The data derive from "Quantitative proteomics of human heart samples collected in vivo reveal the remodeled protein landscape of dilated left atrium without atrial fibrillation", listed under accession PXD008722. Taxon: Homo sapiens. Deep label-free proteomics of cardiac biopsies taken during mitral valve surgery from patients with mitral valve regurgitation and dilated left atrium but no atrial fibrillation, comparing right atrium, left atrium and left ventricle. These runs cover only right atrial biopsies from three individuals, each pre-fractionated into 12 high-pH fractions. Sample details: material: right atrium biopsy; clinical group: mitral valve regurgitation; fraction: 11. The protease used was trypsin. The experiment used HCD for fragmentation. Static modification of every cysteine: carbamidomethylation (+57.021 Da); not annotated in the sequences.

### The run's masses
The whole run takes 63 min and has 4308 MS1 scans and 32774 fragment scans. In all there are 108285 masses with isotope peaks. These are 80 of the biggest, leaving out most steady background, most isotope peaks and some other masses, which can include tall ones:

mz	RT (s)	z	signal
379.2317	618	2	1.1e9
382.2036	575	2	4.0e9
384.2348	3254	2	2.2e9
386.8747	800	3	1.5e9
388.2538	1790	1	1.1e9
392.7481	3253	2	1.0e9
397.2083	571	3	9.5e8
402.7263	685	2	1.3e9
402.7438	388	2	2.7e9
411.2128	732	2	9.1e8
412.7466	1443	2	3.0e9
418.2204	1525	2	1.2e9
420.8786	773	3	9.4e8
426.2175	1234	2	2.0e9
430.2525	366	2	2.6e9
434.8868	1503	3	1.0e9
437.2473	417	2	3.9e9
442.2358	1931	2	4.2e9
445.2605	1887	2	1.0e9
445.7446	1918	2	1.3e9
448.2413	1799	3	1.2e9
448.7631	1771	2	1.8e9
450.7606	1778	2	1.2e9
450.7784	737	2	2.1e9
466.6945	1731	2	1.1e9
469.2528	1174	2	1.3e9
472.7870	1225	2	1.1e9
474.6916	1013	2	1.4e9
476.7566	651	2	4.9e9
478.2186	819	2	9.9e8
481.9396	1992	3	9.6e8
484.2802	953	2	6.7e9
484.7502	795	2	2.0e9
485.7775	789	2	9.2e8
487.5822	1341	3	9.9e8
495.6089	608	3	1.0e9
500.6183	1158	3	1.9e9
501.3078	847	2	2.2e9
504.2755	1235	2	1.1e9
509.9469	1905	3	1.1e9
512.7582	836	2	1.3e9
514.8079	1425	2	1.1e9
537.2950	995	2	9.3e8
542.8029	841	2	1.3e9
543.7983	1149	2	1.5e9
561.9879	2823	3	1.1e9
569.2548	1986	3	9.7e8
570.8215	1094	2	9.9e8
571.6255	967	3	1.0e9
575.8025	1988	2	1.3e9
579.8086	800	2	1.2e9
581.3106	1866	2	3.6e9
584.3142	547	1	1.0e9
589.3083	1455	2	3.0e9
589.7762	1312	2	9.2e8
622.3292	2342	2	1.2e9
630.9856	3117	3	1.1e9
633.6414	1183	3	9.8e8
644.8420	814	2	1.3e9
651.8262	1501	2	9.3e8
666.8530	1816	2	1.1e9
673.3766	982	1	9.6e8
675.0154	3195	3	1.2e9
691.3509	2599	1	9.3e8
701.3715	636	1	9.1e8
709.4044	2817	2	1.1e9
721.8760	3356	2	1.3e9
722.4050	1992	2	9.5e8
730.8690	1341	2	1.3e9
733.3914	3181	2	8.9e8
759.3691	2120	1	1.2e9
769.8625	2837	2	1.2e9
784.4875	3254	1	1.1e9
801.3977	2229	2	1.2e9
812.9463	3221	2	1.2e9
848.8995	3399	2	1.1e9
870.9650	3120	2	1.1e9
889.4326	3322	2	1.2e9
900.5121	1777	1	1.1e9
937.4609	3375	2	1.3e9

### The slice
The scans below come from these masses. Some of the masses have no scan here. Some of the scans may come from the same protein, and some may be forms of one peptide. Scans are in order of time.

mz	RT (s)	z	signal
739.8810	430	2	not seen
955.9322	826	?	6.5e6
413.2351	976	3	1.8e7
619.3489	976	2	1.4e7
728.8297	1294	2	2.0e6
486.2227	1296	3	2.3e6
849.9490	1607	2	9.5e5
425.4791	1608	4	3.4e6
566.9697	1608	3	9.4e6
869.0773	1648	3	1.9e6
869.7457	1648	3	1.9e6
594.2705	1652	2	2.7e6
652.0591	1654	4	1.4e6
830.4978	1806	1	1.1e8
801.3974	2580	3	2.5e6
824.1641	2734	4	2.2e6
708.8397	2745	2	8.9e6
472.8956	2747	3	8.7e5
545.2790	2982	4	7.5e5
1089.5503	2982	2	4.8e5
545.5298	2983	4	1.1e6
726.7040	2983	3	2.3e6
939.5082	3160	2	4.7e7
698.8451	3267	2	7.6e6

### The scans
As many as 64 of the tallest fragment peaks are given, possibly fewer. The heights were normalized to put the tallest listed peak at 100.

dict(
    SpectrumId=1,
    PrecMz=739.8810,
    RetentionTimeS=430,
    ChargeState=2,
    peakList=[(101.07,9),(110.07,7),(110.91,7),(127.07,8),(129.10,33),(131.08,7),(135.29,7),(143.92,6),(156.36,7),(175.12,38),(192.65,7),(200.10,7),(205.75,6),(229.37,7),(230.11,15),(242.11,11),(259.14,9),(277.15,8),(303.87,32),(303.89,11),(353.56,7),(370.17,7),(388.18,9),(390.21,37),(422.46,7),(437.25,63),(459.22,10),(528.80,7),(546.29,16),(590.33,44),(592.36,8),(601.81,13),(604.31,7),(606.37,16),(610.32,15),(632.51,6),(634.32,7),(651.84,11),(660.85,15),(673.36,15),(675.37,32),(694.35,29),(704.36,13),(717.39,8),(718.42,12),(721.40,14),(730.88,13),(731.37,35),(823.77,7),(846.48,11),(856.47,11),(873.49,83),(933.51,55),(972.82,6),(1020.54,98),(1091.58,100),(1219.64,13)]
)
Possible sequences:
  ASTQASSQKSLSQR	confident, 99%
Protein: Myomesin-2 (MYOM2, P54296)
Matched peaks: 101.07 is Imm-Q, 131.08 is a2+, 175.12 is y1+, 200.10 is internal-QA, 230.11 is internal-TQ, 242.11 is b3-H2O+, 370.17 is b4-H2O+, 388.18 is b4+, 390.21 is y3+, 459.22 is b5+, 546.29 is y10++, 590.33 is y5+, 601.81 is y11-NH3++, 610.32 is y11++, 651.84 is y12-H2O++, 660.85 is y12++, 704.36 is y13++, 718.42 is y6+, 730.88 is precursor-H2O++, 731.37 is precursor-NH3++, 846.48 is y7+, 933.51 is y8+, 1020.54 is y9+, 1091.58 is y10+, 1219.64 is y11+

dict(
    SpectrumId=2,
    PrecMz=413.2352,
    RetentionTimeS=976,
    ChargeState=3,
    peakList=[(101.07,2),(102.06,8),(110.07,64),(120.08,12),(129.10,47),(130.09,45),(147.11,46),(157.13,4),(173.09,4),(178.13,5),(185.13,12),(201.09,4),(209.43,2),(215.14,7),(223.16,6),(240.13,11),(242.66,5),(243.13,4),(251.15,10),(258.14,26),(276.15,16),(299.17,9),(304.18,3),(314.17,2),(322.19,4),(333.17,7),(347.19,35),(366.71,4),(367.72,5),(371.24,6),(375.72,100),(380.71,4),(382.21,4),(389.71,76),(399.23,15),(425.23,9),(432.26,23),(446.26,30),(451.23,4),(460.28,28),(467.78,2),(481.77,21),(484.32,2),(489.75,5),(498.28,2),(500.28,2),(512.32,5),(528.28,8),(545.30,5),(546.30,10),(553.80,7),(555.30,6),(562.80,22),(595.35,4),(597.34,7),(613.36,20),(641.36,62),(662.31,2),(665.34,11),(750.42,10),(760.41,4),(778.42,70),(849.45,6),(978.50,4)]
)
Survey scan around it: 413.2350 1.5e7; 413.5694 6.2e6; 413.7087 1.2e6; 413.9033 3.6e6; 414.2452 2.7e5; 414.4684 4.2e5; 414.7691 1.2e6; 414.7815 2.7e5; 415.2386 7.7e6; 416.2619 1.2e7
Possible sequences:
  LERLEHLAEK	confident, 99%
Protein: Alpha-actinin-2 (ACTN2, P35609)
Matched peaks: 102.06 is Imm-E, 110.07 is Imm-H, 129.10 is y1-H2O+, 130.09 is y1-NH3+, 147.11 is y1+, 157.13 is internal-LA-CO, 173.09 is internal-AE-CO, 185.13 is internal-LA, 201.09 is internal-AE, 215.14 is a2+, 223.16 is internal-HL-CO, 243.13 is b2+, 251.15 is internal-HL, 258.14 is y2-H2O+, 276.15 is y2+, 299.17 is y5++, 314.17 is internal-LAE, 322.19 is internal-HLA, 347.19 is y3+, 371.24 is a3+, 380.71 is b6-H2O++, 382.21 is b3-NH3+, 389.71 is b6++, 399.23 is b3+, 446.26 is b7++, 451.23 is internal-EHLA, 460.28 is y4+, 481.77 is b8++, 484.32 is a4+, 498.28 is y8++, 512.32 is b4+, 528.28 is internal-ERLE, 546.30 is b9++, 553.80 is y9-H2O++, 562.80 is y9++, 597.34 is y5+, 613.36 is a5+, 641.36 is b5+, 750.42 is a6+, 760.41 is b6-H2O+, 778.42 is b6+

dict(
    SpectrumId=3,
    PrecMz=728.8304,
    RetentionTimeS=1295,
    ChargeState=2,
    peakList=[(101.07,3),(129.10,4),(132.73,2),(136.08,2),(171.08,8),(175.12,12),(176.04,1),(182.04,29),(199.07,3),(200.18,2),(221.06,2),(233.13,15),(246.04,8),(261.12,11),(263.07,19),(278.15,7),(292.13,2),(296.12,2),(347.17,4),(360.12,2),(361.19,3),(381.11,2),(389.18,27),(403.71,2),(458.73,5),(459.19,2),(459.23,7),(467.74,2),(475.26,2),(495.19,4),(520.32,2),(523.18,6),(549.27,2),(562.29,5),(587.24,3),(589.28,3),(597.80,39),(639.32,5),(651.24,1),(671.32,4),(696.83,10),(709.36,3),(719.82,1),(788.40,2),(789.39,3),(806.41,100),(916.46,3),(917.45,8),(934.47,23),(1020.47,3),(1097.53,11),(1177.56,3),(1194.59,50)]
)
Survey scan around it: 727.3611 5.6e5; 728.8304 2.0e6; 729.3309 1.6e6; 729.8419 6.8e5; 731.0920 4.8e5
Possible sequences:
  DM[+15.9949]PYQPFSKGDR	confident, 99%
Protein: Eukaryotic translation initiation factor 3 subunit D (EIF3D, O15371)
Matched peaks: 101.07 is Imm-Q, 136.08 is Imm-Y, 175.12 is y1+, 199.07 is b2-CH4SO+, 233.13 is internal-PY-CO, 261.12 is internal-PY, 263.07 is b2+, 292.13 is internal-YQ, 296.12 is b3-CH4SO+, 347.17 is y3+, 360.12 is b3+, 389.18 is internal-PYQ, 403.71 is y7++, 458.73 is y8-H2O++, 459.19 is b4-CH4SO+, 459.23 is y8-NH3++, 467.74 is y8++, 475.26 is y4+, 495.19 is a4+, 523.18 is b4+, 549.27 is y9++, 562.29 is y5+, 587.24 is b5-CH4SO+, 589.28 is y10-NH3++, 597.80 is y10++, 639.32 is y11-CH4SO++, 651.24 is b5+, 671.32 is y11++, 696.83 is precursor-CH4SO++, 709.36 is y6+, 719.82 is precursor-H2O++, 788.40 is y7-H2O+, 789.39 is y7-NH3+, 806.41 is y7+, 916.46 is y8-H2O+, 917.45 is y8-NH3+, 934.47 is y8+, 1097.53 is y9+, 1177.56 is y10-NH3+, 1194.59 is y10+

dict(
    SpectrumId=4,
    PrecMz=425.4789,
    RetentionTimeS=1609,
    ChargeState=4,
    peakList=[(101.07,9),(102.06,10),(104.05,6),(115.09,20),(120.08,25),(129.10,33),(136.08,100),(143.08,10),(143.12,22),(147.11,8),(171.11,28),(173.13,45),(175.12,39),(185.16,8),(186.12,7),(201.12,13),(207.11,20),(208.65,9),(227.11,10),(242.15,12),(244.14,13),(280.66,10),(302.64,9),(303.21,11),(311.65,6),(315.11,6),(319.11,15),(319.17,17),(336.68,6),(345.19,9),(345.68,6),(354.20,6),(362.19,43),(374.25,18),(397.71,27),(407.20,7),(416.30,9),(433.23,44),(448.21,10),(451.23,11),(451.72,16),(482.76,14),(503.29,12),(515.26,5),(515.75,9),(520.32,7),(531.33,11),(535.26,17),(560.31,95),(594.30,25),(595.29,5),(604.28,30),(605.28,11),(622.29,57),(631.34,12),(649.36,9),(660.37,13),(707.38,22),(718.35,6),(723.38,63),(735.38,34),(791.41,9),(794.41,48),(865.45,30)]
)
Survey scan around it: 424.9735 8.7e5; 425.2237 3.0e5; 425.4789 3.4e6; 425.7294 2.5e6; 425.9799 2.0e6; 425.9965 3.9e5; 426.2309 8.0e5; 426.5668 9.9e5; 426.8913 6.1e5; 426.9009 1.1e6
Possible sequences:
  SRYQSLVAAYGEAKR	confident, 99%
Protein: Myomesin-2 (MYOM2, P54296)
Matched peaks: 101.07 is Imm-Q, 102.06 is Imm-E, 115.09 is internal-AA-CO, 136.08 is Imm-Y, 143.08 is internal-AA, 143.12 is internal-VA-CO, 171.11 is internal-VA, 173.13 is internal-SL-CO, 175.12 is y1+, 201.12 is internal-SL, 227.11 is b2-NH3+, 242.15 is internal-VAA, 244.14 is b2+, 280.66 is y5++, 302.64 is b5-H2O++, 303.21 is y2+, 311.65 is b5++, 362.19 is y6++, 374.25 is y3+, 397.71 is y7++, 407.20 is b3+, 433.23 is y8++, 482.76 is y9++, 503.29 is y4+, 535.26 is b4+, 560.31 is y5+, 594.30 is a5+, 604.28 is b5-H2O+, 622.29 is b5+, 707.38 is a6+, 718.35 is b6-NH3+, 723.38 is y6+, 735.38 is b6+, 794.41 is y7+, 865.45 is y8+

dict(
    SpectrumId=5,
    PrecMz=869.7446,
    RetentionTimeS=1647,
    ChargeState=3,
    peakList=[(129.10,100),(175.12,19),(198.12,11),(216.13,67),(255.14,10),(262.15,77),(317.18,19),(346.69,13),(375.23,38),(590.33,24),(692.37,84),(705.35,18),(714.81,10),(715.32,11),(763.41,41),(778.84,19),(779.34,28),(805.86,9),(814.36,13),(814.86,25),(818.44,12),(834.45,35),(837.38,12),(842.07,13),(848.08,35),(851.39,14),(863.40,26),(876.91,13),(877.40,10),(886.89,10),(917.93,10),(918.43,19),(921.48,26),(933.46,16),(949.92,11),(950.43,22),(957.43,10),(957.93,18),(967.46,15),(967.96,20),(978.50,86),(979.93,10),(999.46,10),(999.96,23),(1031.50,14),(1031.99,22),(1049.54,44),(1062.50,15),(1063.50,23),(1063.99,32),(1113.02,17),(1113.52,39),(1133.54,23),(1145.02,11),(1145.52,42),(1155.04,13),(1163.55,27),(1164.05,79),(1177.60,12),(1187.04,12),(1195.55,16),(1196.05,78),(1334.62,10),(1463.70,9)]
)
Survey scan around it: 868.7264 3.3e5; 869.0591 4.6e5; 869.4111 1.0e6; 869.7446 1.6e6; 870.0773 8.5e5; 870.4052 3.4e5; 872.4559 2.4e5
Possible sequences:
  SKTYQVM[+15.9949]RECEQAGSAAPSVFSR with an M+2 precursor	confident, 99%
Protein: Musculoskeletal embryonic nuclear protein 1 (MUSTN1, Q8IVN3)
Matched peaks: 175.12 is y1+, 198.12 is b2-H2O+, 216.13 is b2+, 262.15 is y2+, 317.18 is b3+, 346.69 is y6++, 692.37 is y6+, 714.81 is b11++, 715.32 is b11++ isotope, 763.41 is y7+, 778.84 is b12++, 779.34 is b12++ isotope, 814.36 is b13++, 814.86 is b13++ isotope, 834.45 is y8+, 837.38 is b7-NH3+, 863.40 is precursor-NH3+++, 917.93 is y17-CH4SO++, 918.43 is y17-CH4SO++ isotope, 921.48 is y9+, 949.92 is y17++, 950.43 is y17++ isotope, 957.43 is b17++, 957.93 is b17++ isotope, 967.46 is y18-CH4SO++, 967.96 is y18-CH4SO++ isotope, 978.50 is y10+, 999.46 is y18++, 999.96 is y18++ isotope, 1049.54 is y11+, 1113.02 is y20-CH4SO++, 1113.52 is y20-CH4SO++ isotope, 1145.02 is y20++, 1145.52 is y20++ isotope, 1163.55 is y21-CH4SO++, 1164.05 is y21-CH4SO++ isotope, 1177.60 is y12+, 1187.04 is y21-NH3++, 1195.55 is y21++, 1196.05 is y21++ isotope

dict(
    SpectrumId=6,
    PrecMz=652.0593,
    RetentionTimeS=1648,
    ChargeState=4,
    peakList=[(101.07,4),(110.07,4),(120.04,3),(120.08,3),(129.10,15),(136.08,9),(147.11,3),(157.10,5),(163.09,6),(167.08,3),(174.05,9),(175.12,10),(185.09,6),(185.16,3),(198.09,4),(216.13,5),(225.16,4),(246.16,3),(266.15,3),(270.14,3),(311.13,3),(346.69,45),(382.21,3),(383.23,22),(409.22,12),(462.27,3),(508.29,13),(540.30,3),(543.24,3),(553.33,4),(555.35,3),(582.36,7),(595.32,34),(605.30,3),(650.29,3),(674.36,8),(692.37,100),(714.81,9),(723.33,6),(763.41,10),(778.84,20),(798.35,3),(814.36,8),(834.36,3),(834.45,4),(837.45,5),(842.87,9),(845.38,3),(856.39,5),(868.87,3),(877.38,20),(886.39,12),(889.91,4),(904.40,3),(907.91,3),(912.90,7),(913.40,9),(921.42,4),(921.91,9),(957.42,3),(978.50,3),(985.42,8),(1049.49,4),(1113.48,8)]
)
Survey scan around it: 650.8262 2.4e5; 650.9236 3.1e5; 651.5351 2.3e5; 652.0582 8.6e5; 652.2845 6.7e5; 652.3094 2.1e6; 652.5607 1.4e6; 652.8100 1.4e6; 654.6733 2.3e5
Possible sequences:
  SKTYQVM[+15.9949]RECEQAGSAAPSVFSR	confident, 99%
Protein: Musculoskeletal embryonic nuclear protein 1 (MUSTN1, Q8IVN3)
Matched peaks: 101.07 is Imm-Q, 120.08 is Imm-F, 136.08 is Imm-Y, 157.10 is internal-PS-CO, 167.08 is internal-PS-H2O, 175.12 is y1+, 185.09 is internal-PS, 216.13 is b2+, 346.69 is y6++, 382.21 is y7++, 409.22 is y3+, 508.29 is y4+, 543.24 is b13+++, 595.32 is y5+, 650.29 is b10++, 674.36 is y6-H2O+, 692.37 is y6+, 714.81 is b11++, 763.41 is y7+, 778.84 is b12++, 798.35 is y15++, 814.36 is b13++, 834.36 is b14-NH3++, 834.45 is y8+, 842.87 is b14++, 877.38 is b15-H2O++, 886.39 is b15++, 912.90 is b16-H2O++, 913.40 is b16-NH3++, 921.91 is b16++, 957.42 is b17++, 978.50 is y10+

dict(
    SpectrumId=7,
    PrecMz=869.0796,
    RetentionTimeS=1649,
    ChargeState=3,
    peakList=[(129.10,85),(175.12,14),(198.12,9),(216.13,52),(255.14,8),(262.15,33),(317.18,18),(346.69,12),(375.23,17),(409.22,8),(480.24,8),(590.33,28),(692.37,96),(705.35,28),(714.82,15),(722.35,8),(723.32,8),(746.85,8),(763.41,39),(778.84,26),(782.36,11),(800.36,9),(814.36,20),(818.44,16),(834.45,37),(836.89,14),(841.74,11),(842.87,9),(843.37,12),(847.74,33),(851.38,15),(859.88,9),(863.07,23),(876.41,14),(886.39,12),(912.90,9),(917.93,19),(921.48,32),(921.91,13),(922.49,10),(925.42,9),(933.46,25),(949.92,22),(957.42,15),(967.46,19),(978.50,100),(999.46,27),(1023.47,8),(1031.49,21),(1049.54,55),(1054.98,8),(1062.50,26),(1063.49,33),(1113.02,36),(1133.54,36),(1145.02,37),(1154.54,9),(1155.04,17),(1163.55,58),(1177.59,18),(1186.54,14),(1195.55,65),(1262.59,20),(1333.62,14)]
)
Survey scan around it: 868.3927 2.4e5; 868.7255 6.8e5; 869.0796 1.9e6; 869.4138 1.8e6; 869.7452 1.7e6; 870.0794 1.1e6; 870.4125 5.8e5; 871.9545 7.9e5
The same neutral mass as scan 6, in a different charge state and at about the same time. Shared peaks include scan 6's b17++, y1+, y3+, y6+, y6++, y7+, y8+ and y10+.
Possible sequences:
  SKTYQVM[+15.9949]RECEQAGSAAPSVFSR	confident, 99%
Protein: Musculoskeletal embryonic nuclear protein 1 (MUSTN1, Q8IVN3)
Matched peaks: 175.12 is y1+, 198.12 is b2-H2O+, 216.13 is b2+, 262.15 is y2+, 317.18 is b3+, 346.69 is y6++, 409.22 is y3+, 480.24 is b4+, 692.37 is y6+, 714.82 is b11++, 763.41 is y7+, 778.84 is b12++, 814.36 is b13++, 834.45 is y8+, 842.87 is b14++, 843.37 is b14++ isotope, 847.74 is precursor-CH4SO+++, 863.07 is precursor-H2O+++, 876.41 is y16++, 886.39 is b15++, 912.90 is b16-H2O++, 917.93 is y17-CH4SO++, 921.48 is y9+, 921.91 is b16++, 949.92 is y17++, 957.42 is b17++, 967.46 is y18-CH4SO++, 978.50 is y10+, 999.46 is y18++, 1031.49 is y19-CH4SO++, 1049.54 is y11+, 1054.98 is y19-NH3++, 1063.49 is y19++, 1113.02 is y20-CH4SO++, 1145.02 is y20++, 1163.55 is y21-CH4SO++, 1177.59 is y12+, 1186.54 is y21-H2O++, 1195.55 is y21++

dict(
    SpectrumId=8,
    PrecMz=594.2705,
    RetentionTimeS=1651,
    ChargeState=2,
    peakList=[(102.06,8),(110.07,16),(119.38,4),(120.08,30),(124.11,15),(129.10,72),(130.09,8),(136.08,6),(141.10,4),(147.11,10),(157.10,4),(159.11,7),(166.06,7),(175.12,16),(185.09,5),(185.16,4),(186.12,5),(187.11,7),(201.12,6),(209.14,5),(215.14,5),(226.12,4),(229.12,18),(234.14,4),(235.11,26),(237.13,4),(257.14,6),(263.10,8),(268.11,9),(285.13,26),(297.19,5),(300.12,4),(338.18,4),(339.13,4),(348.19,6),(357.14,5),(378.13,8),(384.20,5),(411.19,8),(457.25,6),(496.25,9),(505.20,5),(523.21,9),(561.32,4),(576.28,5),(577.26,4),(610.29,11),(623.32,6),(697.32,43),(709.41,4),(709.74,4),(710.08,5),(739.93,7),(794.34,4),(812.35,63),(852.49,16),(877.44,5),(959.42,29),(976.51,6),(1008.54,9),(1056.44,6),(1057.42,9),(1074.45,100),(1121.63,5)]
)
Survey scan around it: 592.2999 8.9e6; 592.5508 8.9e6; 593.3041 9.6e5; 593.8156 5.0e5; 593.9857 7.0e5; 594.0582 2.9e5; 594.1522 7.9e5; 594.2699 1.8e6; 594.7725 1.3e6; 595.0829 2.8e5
Possible sequences:
  IN[+0.9840]FDSNSAYR	confident, 99%
Protein: Succinate--CoA ligase [ADP-forming] subunit beta, mitochondrial (SUCLA2, Q9P2R7)
Matched peaks: 120.08 is Imm-F, 136.08 is Imm-Y, 175.12 is y1+, 201.12 is a2+, 229.12 is b2+, 235.11 is internal-AY, 263.10 is internal-N[+0.9840]F, 338.18 is y2+, 348.19 is a3+, 378.13 is internal-N[+0.9840]FD, 496.25 is y4+, 610.29 is y5+, 697.32 is y6+, 794.34 is y7-H2O+, 812.35 is y7+, 959.42 is y8+, 1056.44 is y9-H2O+, 1057.42 is y9-NH3+, 1074.45 is y9+

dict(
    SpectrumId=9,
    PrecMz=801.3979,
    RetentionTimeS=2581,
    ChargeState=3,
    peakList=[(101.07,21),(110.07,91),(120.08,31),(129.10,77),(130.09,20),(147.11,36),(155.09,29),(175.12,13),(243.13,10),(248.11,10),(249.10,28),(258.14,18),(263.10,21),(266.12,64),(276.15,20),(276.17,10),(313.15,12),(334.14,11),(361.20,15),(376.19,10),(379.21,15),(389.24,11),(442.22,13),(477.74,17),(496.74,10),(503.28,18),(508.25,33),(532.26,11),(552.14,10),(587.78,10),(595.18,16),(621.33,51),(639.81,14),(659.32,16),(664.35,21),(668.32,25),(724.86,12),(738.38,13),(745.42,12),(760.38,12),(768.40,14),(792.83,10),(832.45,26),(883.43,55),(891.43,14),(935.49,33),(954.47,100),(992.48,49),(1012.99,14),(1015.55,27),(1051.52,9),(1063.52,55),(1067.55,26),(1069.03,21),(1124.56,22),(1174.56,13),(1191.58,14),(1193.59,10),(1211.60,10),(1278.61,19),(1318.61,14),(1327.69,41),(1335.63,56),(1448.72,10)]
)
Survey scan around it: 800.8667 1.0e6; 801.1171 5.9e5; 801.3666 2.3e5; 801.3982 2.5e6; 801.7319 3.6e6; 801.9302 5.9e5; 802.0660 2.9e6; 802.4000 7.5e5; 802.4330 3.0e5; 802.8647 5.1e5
Possible sequences:
  HQLEIFDALGSQACSNKNLEK	confident, 99%
Protein: Microtubule-actin cross-linking factor 1, isoforms 1/2/3/4/5 (MACF1, Q9UPN3)
Matched peaks: 101.07 is Imm-Q, 110.07 is Imm-H, 120.08 is Imm-F, 129.10 is y1-H2O+, 130.09 is y1-NH3+, 147.11 is y1+, 243.13 is internal-LE, 248.11 is b2-H2O+, 249.10 is b2-NH3+, 258.14 is y2-H2O+, 263.10 is internal-FD, 266.12 is b2+, 276.15 is y2+, 334.14 is internal-FDA, 361.20 is b3-H2O+, 376.19 is internal-IFD, 379.21 is b3+, 389.24 is y3+, 442.22 is b7++, 477.74 is b8++, 496.74 is y8++, 503.28 is y4+, 508.25 is b4+, 532.26 is y9++, 587.78 is y10-NH3++, 621.33 is b5+, 639.81 is y11++, 659.32 is y12-H2O++, 668.32 is y12++, 724.86 is y13++, 745.42 is y6+, 760.38 is y14++, 768.40 is b6+, 832.45 is y7+, 883.43 is b7+, 891.43 is y16++, 954.47 is b8+, 992.48 is y8+, 1063.52 is y9+, 1067.55 is b9+, 1069.03 is y19++, 1124.56 is b10+, 1174.56 is y10-NH3+, 1191.58 is y10+, 1193.59 is b11-H2O+, 1211.60 is b11+, 1278.61 is y11+, 1318.61 is y12-NH3+, 1335.63 is y12+, 1448.72 is y13+

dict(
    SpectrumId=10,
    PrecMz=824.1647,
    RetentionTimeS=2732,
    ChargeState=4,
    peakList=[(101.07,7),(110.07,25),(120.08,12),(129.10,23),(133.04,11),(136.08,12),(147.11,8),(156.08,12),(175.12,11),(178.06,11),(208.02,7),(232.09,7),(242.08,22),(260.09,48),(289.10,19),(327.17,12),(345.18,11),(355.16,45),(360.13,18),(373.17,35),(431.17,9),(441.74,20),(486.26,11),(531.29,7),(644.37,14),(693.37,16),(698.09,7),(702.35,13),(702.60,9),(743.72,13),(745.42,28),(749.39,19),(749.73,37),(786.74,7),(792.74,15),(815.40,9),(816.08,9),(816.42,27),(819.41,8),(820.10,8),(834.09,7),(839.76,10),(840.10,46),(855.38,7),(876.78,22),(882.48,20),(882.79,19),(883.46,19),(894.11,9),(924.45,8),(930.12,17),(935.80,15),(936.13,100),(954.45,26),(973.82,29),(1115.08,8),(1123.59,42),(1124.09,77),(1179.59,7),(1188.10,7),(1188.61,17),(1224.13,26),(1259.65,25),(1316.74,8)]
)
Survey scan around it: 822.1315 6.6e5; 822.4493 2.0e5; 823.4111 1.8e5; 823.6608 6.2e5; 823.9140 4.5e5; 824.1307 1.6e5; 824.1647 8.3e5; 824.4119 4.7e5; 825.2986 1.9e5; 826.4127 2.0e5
Possible sequences:
  DGSLICQAAEPGKYRIESNYGVHTLEINR with an M+3 precursor	likely, 75%
  DGSLICQAAEPGKYRIESN[+0.9840]YGVHTLEINR with an M+2 precursor	unlikely, 10%
The 1 Da shift has two readings: isotope or deamidation.
Protein: Myomesin-2 (MYOM2, P54296)
Matched peaks for the first candidate: 101.07 is Imm-Q, 110.07 is Imm-H, 133.04 is Imm-C(cam), 136.08 is Imm-Y, 175.12 is y1+, 232.09 is a3+, 242.08 is b3-H2O+, 260.09 is b3+, 345.18 is a4+, 355.16 is b4-H2O+, 360.13 is internal-CQA, 373.17 is b4+, 431.17 is internal-CQAA, 441.74 is y7++, 486.26 is b5+, 531.29 is y4+, 644.37 is y5+, 745.42 is y6+, 749.39 is y19+++, 749.73 is y19+++ isotope, 816.08 is y21+++, 816.42 is y21+++ isotope, 839.76 is y22+++, 840.10 is y22+++ isotope, 882.48 is y7+, 935.80 is y24+++, 936.13 is y24+++ isotope, 1115.08 is y19-NH3++, 1123.59 is y19++, 1124.09 is y19++ isotope, 1179.59 is y20-NH3++, 1188.10 is y20++

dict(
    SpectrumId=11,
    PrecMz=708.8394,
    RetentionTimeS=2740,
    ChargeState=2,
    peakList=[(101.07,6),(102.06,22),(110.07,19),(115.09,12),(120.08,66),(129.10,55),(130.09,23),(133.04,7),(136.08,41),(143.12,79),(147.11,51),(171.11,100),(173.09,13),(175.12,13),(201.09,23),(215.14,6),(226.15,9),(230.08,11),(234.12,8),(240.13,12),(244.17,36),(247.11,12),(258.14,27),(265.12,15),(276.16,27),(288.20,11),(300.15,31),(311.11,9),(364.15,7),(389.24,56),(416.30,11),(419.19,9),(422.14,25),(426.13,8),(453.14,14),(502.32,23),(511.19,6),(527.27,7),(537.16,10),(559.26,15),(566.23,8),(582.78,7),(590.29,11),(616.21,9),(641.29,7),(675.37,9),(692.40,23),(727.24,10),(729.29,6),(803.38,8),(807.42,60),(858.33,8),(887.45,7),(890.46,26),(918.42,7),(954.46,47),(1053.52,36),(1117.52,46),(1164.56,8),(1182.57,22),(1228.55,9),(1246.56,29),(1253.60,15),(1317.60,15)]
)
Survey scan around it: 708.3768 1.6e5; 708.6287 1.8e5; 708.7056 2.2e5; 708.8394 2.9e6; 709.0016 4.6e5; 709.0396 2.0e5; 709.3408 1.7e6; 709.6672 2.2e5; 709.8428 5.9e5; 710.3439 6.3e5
Possible sequences:
  VAEYM[+15.9949]DW[+3.9949]ILEK	probable, 90%
Protein: Plasma kallikrein (KLKB1, P03952)
Matched peaks: 102.06 is Imm-E, 129.10 is y1-H2O+, 130.09 is y1-NH3+, 136.08 is Imm-Y, 143.12 is a2+, 147.11 is y1+, 171.11 is b2+, 173.09 is internal-AE-CO, 201.09 is internal-AE, 258.14 is y2-H2O+, 276.16 is y2+, 300.15 is b3+, 311.11 is internal-YM[+15.9949], 364.15 is internal-AEY, 389.24 is y3+, 419.19 is internal-DW[+3.9949]I, 426.13 is internal-YM[+15.9949]D, 453.14 is internal-M[+15.9949]DW[+3.9949], 502.32 is y4+, 511.19 is internal-AEYM[+15.9949], 527.27 is y8-CH4SO++, 559.26 is y8++, 566.23 is internal-M[+15.9949]DW[+3.9949]I, 616.21 is internal-YM[+15.9949]DW[+3.9949], 675.37 is y5-NH3+, 692.40 is y5+, 807.42 is y6+, 890.46 is y7-CH4SO+, 954.46 is y7+, 1053.52 is y8-CH4SO+, 1117.52 is y8+, 1182.57 is y9-CH4SO+, 1228.55 is y9-H2O+, 1246.56 is y9+, 1253.60 is y10-CH4SO+, 1317.60 is y10+

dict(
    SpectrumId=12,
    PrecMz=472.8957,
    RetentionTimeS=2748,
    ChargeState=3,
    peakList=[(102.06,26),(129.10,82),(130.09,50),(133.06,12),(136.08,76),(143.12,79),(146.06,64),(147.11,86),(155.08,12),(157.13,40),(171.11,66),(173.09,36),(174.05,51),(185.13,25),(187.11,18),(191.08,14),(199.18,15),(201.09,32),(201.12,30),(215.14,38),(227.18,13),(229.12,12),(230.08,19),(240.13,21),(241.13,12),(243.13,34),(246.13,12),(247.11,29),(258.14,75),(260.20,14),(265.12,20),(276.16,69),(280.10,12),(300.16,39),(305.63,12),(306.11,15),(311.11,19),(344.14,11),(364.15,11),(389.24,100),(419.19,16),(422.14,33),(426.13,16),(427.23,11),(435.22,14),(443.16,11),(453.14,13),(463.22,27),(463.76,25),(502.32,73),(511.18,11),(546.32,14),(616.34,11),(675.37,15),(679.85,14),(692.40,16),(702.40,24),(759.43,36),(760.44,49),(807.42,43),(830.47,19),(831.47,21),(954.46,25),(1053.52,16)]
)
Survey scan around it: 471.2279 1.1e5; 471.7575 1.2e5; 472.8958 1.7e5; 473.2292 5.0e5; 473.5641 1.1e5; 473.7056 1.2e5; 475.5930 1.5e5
The same neutral mass as scan 11, at another charge and at about the same time. Shared peaks include that scan's b3+, y1+, y2+, y3+, y4+, y5+, y6+ and y7+.
Possible sequences:
  VAEYM[+15.9949]DW[+3.9949]ILEK	probable, 90%
Protein: Plasma kallikrein (KLKB1, P03952)
Matched peaks: 102.06 is Imm-E, 129.10 is y1-H2O+, 130.09 is y1-NH3+, 136.08 is Imm-Y, 143.12 is a2+, 147.11 is y1+, 171.11 is b2+, 173.09 is internal-AE-CO, 199.18 is internal-IL-CO, 201.09 is internal-AE, 215.14 is internal-LE-CO, 227.18 is internal-IL, 243.13 is internal-LE, 258.14 is y2-H2O+, 276.16 is y2+, 300.16 is b3+, 306.11 is internal-DW[+3.9949], 311.11 is internal-YM[+15.9949], 364.15 is internal-AEY, 389.24 is y3+, 419.19 is internal-DW[+3.9949]I, 426.13 is internal-YM[+15.9949]D, 435.22 is a4+, 453.14 is internal-M[+15.9949]DW[+3.9949], 463.22 is b4+, 502.32 is y4+, 511.18 is internal-AEYM[+15.9949], 675.37 is y5-NH3+, 692.40 is y5+, 807.42 is y6+, 954.46 is y7+, 1053.52 is y8-CH4SO+

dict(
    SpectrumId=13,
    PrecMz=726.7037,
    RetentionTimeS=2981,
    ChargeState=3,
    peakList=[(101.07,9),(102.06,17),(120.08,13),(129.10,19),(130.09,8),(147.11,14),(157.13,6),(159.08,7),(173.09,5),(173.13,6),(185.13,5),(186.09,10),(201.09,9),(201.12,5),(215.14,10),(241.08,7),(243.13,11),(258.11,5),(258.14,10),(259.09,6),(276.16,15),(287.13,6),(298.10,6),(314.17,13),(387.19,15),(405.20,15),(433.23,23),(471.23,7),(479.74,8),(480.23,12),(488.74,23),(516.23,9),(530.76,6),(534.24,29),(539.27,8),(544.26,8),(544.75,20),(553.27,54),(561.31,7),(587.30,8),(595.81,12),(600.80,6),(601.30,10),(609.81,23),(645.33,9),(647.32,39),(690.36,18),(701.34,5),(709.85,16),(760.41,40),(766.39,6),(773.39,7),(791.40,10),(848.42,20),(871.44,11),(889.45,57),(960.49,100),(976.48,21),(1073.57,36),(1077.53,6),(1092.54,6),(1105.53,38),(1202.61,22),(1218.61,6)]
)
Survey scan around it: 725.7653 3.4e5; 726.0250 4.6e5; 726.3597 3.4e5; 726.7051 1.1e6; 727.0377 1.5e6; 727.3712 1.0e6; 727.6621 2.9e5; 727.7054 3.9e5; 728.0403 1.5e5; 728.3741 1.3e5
Possible sequences:
  KRFEETGQELAELLEEEK	confident, 99%
Protein: ADP-ribosylation factor-like protein 3 (ARL3, P36405)
Matched peaks: 101.07 is Imm-Q, 102.06 is Imm-E, 120.08 is Imm-F, 129.10 is y1-H2O+, 130.09 is y1-NH3+, 147.11 is y1+, 157.13 is internal-LA-CO, 159.08 is internal-TG, 173.09 is internal-AE-CO, 185.13 is internal-LA, 186.09 is internal-GQ, 201.09 is internal-AE, 215.14 is internal-EL-CO, 241.08 is internal-EE-H2O, 243.13 is internal-EL, 258.11 is internal-QE, 258.14 is y2-H2O+, 259.09 is internal-EE, 276.16 is y2+, 287.13 is internal-TGQ, 314.17 is internal-ELA, 387.19 is y3-H2O+, 405.20 is y3+, 479.74 is b8-H2O++, 480.23 is b8-NH3++, 488.74 is b8++, 516.23 is y4-H2O+, 534.24 is y4+, 544.26 is b9-H2O++, 544.75 is b9-NH3++, 553.27 is b9++, 561.31 is b4+, 600.80 is b10-H2O++, 601.30 is b10-NH3++, 609.81 is b10++, 645.33 is b11++, 647.32 is y5+, 690.36 is b5+, 701.34 is b12-NH3++, 709.85 is b12++, 760.41 is y6+, 766.39 is b13++, 773.39 is b6-H2O+, 791.40 is b6+, 848.42 is b7+, 871.44 is y7-H2O+, 889.45 is y7+, 960.49 is y8+, 976.48 is b8+, 1073.57 is y9+, 1077.53 is a9+, 1105.53 is b9+, 1202.61 is y10+, 1218.61 is b10+

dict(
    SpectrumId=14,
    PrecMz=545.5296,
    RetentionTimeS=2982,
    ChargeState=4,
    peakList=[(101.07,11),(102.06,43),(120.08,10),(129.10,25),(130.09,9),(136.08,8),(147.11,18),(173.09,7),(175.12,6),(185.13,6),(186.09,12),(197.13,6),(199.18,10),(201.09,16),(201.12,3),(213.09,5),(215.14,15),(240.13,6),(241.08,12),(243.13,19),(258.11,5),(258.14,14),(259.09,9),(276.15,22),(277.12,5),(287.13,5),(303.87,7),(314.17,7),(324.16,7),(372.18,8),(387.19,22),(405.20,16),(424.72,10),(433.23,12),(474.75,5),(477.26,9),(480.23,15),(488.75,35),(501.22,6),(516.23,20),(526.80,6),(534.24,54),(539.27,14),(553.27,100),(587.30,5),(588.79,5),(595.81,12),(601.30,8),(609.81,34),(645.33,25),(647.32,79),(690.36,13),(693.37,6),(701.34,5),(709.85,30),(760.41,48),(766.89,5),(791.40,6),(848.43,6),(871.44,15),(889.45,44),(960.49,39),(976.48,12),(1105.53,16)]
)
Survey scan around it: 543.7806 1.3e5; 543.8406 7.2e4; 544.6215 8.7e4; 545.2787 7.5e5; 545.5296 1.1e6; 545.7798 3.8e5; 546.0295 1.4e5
Possible sequences:
  KRFEETGQELAELLEEEK with an M+1 precursor	confident, 99%
Protein: ADP-ribosylation factor-like protein 3 (ARL3, P36405)
Matched peaks: 101.07 is Imm-Q, 102.06 is Imm-E, 120.08 is Imm-F, 129.10 is y1-H2O+, 130.09 is y1-NH3+, 147.11 is y1+, 173.09 is internal-AE-CO, 185.13 is internal-LA, 186.09 is internal-GQ, 201.09 is internal-AE, 215.14 is internal-EL-CO, 241.08 is internal-EE-H2O, 243.13 is internal-EL, 258.11 is internal-QE, 258.14 is y2-H2O+, 259.09 is internal-EE, 276.15 is y2+, 277.12 is internal-FE, 287.13 is internal-TGQ, 314.17 is internal-ELA, 324.16 is y5++, 372.18 is internal-LEE, 387.19 is y3-H2O+, 405.20 is y3+, 424.72 is b7++, 480.23 is b8-NH3++, 488.75 is b8++, 501.22 is internal-LEEE, 516.23 is y4-H2O+, 534.24 is y4+, 553.27 is b9++, 601.30 is b10-NH3++, 609.81 is b10++, 645.33 is b11++, 647.32 is y5+, 690.36 is b5+, 701.34 is b12-NH3++, 709.85 is b12++, 760.41 is y6+, 791.40 is b6+, 848.43 is b7+, 871.44 is y7-H2O+, 889.45 is y7+, 960.49 is y8+, 976.48 is b8+, 1105.53 is b9+

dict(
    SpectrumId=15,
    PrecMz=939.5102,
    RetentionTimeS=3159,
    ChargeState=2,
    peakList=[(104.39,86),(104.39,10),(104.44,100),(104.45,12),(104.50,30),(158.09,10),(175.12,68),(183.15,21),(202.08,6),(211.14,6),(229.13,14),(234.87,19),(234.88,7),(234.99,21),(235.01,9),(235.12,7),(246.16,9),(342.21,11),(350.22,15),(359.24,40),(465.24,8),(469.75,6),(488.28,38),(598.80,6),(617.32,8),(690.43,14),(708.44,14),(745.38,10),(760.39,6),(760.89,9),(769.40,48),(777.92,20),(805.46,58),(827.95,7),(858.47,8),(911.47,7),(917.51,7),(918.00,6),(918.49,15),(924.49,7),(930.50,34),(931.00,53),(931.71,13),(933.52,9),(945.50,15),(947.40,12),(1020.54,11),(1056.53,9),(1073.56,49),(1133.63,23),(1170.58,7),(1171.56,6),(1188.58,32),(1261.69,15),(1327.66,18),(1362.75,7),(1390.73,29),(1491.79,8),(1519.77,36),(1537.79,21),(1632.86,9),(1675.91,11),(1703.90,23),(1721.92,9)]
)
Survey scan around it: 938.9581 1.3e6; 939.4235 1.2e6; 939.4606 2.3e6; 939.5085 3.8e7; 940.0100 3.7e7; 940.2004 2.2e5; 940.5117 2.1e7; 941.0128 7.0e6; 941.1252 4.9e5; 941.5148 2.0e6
Possible sequences:
  [-17.0265]-QLVPIRDQSLQEELAR	confident, 99%
Protein: Alpha-actinin-2 (ACTN2, P35609)
Matched peaks: 158.09 is y1-NH3+, 175.12 is y1+, 183.15 is internal-PI-CO, 211.14 is internal-PI, 229.13 is y2-NH3+, 246.16 is y2+, 342.21 is y3-NH3+, 359.24 is y3+, 488.28 is y4+, 617.32 is y5+, 690.43 is b6+, 745.38 is y6+, 760.39 is b13++, 760.89 is b13++ isotope, 769.40 is y13-NH3++, 777.92 is y13++, 805.46 is b7+, 858.47 is y7+, 930.50 is precursor-H2O++, 931.00 is precursor-NH3++, 933.52 is b8+, 945.50 is y8+, 1020.54 is b9+, 1056.53 is y9-NH3+, 1073.56 is y9+, 1133.63 is b10+, 1170.58 is y10-H2O+, 1171.56 is y10-NH3+, 1188.58 is y10+, 1261.69 is b11+, 1327.66 is y11-NH3+, 1362.75 is a12+, 1390.73 is b12+, 1519.77 is b13+, 1537.79 is y13-NH3+, 1632.86 is b14+, 1675.91 is a15+, 1703.90 is b15+

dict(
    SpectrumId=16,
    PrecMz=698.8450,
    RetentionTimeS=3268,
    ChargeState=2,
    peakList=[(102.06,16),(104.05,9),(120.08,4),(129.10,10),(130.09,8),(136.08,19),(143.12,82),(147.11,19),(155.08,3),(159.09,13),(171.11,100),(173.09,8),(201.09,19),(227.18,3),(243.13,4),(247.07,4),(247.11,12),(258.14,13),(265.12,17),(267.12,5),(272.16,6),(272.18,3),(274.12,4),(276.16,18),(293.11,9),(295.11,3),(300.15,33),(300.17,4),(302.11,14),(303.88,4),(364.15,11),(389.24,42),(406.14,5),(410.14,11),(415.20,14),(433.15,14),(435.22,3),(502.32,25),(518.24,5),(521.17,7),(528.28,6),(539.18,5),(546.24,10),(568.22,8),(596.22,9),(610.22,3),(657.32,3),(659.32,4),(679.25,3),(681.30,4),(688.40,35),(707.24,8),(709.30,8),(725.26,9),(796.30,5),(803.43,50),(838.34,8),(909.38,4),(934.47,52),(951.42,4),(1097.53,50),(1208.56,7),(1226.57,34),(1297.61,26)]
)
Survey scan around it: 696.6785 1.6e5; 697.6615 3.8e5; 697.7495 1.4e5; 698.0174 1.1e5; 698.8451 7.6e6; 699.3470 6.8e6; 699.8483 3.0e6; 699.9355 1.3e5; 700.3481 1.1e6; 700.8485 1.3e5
Against scan 11, the neutral mass is about 19.99 Da lighter. Recurring here: scan 11's b2+, b3+, y1+, y2+, y3+ and y4+. Moved by the same mass: that scan's y7+ to 934.47, y8+ to 1097.53, y9+ to 1226.57, y10+ to 1297.61.
Possible sequences:
  VAEYMDWILEK	confident, 99%
Protein: Plasma kallikrein (KLKB1, P03952)
Matched peaks: 102.06 is Imm-E, 104.05 is Imm-M, 129.10 is y1-H2O+, 130.09 is y1-NH3+, 136.08 is Imm-Y, 143.12 is a2+, 147.11 is y1+, 159.09 is Imm-W, 171.11 is b2+, 173.09 is internal-AE-CO, 201.09 is internal-AE, 227.18 is internal-IL, 243.13 is internal-LE, 247.07 is internal-MD, 258.14 is y2-H2O+, 265.12 is internal-EY-CO, 267.12 is internal-YM-CO, 272.16 is a3+, 272.18 is internal-WI-CO, 274.12 is internal-DW-CO, 276.16 is y2+, 293.11 is internal-EY, 295.11 is internal-YM, 300.15 is b3+, 300.17 is internal-WI, 302.11 is internal-DW, 364.15 is internal-AEY, 389.24 is y3+, 410.14 is internal-YMD, 415.20 is internal-DWI, 433.15 is internal-MDW, 502.32 is y4+, 528.28 is internal-DWIL, 539.18 is internal-EYMD, 546.24 is internal-MDWI, 596.22 is internal-YMDW, 688.40 is y5+, 803.43 is y6+, 934.47 is y7+, 1097.53 is y8+, 1208.56 is y9-H2O+, 1226.57 is y9+, 1297.61 is y10+

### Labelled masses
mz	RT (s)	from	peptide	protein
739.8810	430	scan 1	ASTQASSQKSLSQR	MYOM2
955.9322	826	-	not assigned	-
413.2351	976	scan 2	LERLEHLAEK	ACTN2
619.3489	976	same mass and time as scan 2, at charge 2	LERLEHLAEK	ACTN2
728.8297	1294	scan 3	DM[+15.9949]PYQPFSKGDR	EIF3D
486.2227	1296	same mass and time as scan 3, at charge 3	DM[+15.9949]PYQPFSKGDR	EIF3D
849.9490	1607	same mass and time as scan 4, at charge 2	SRYQSLVAAYGEAKR	MYOM2
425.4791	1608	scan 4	SRYQSLVAAYGEAKR	MYOM2
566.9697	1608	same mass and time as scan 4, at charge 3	SRYQSLVAAYGEAKR	MYOM2
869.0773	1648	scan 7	SKTYQVM[+15.9949]RECEQAGSAAPSVFSR	MUSTN1
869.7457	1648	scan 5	SKTYQVM[+15.9949]RECEQAGSAAPSVFSR with an M+2 precursor	MUSTN1
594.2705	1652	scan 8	IN[+0.9840]FDSNSAYR	SUCLA2
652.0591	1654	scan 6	SKTYQVM[+15.9949]RECEQAGSAAPSVFSR	MUSTN1
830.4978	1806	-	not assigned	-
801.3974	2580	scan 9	HQLEIFDALGSQACSNKNLEK	MACF1
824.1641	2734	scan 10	DGSLICQAAEPGKYRIESNYGVHTLEINR with an M+3 precursor (uncertain)	MYOM2
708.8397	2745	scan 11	VAEYM[+15.9949]DW[+3.9949]ILEK	KLKB1
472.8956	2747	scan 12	VAEYM[+15.9949]DW[+3.9949]ILEK	KLKB1
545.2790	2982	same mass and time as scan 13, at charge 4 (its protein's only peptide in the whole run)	KRFEETGQELAELLEEEK	ARL3 (rests on one peptide)
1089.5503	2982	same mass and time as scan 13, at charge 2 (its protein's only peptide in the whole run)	KRFEETGQELAELLEEEK	ARL3 (rests on one peptide)
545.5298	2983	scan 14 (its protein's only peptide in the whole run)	KRFEETGQELAELLEEEK with an M+1 precursor	ARL3 (rests on one peptide)
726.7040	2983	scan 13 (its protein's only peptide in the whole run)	KRFEETGQELAELLEEEK	ARL3 (rests on one peptide)
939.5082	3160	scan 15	[-17.0265]-QLVPIRDQSLQEELAR	ACTN2
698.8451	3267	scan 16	VAEYMDWILEK	KLKB1

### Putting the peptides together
- Scans 1, 4 and 10: 3 peptides of Myomesin-2 (MYOM2, P54296). These scans cover residues 38-51, 87-101 and 190-218 of its 1465 residues.
- Scans 2 and 15: 2 peptides of Alpha-actinin-2 (ACTN2, P35609). These scans cover residues 396-405 and 616-631 of its 894 residues.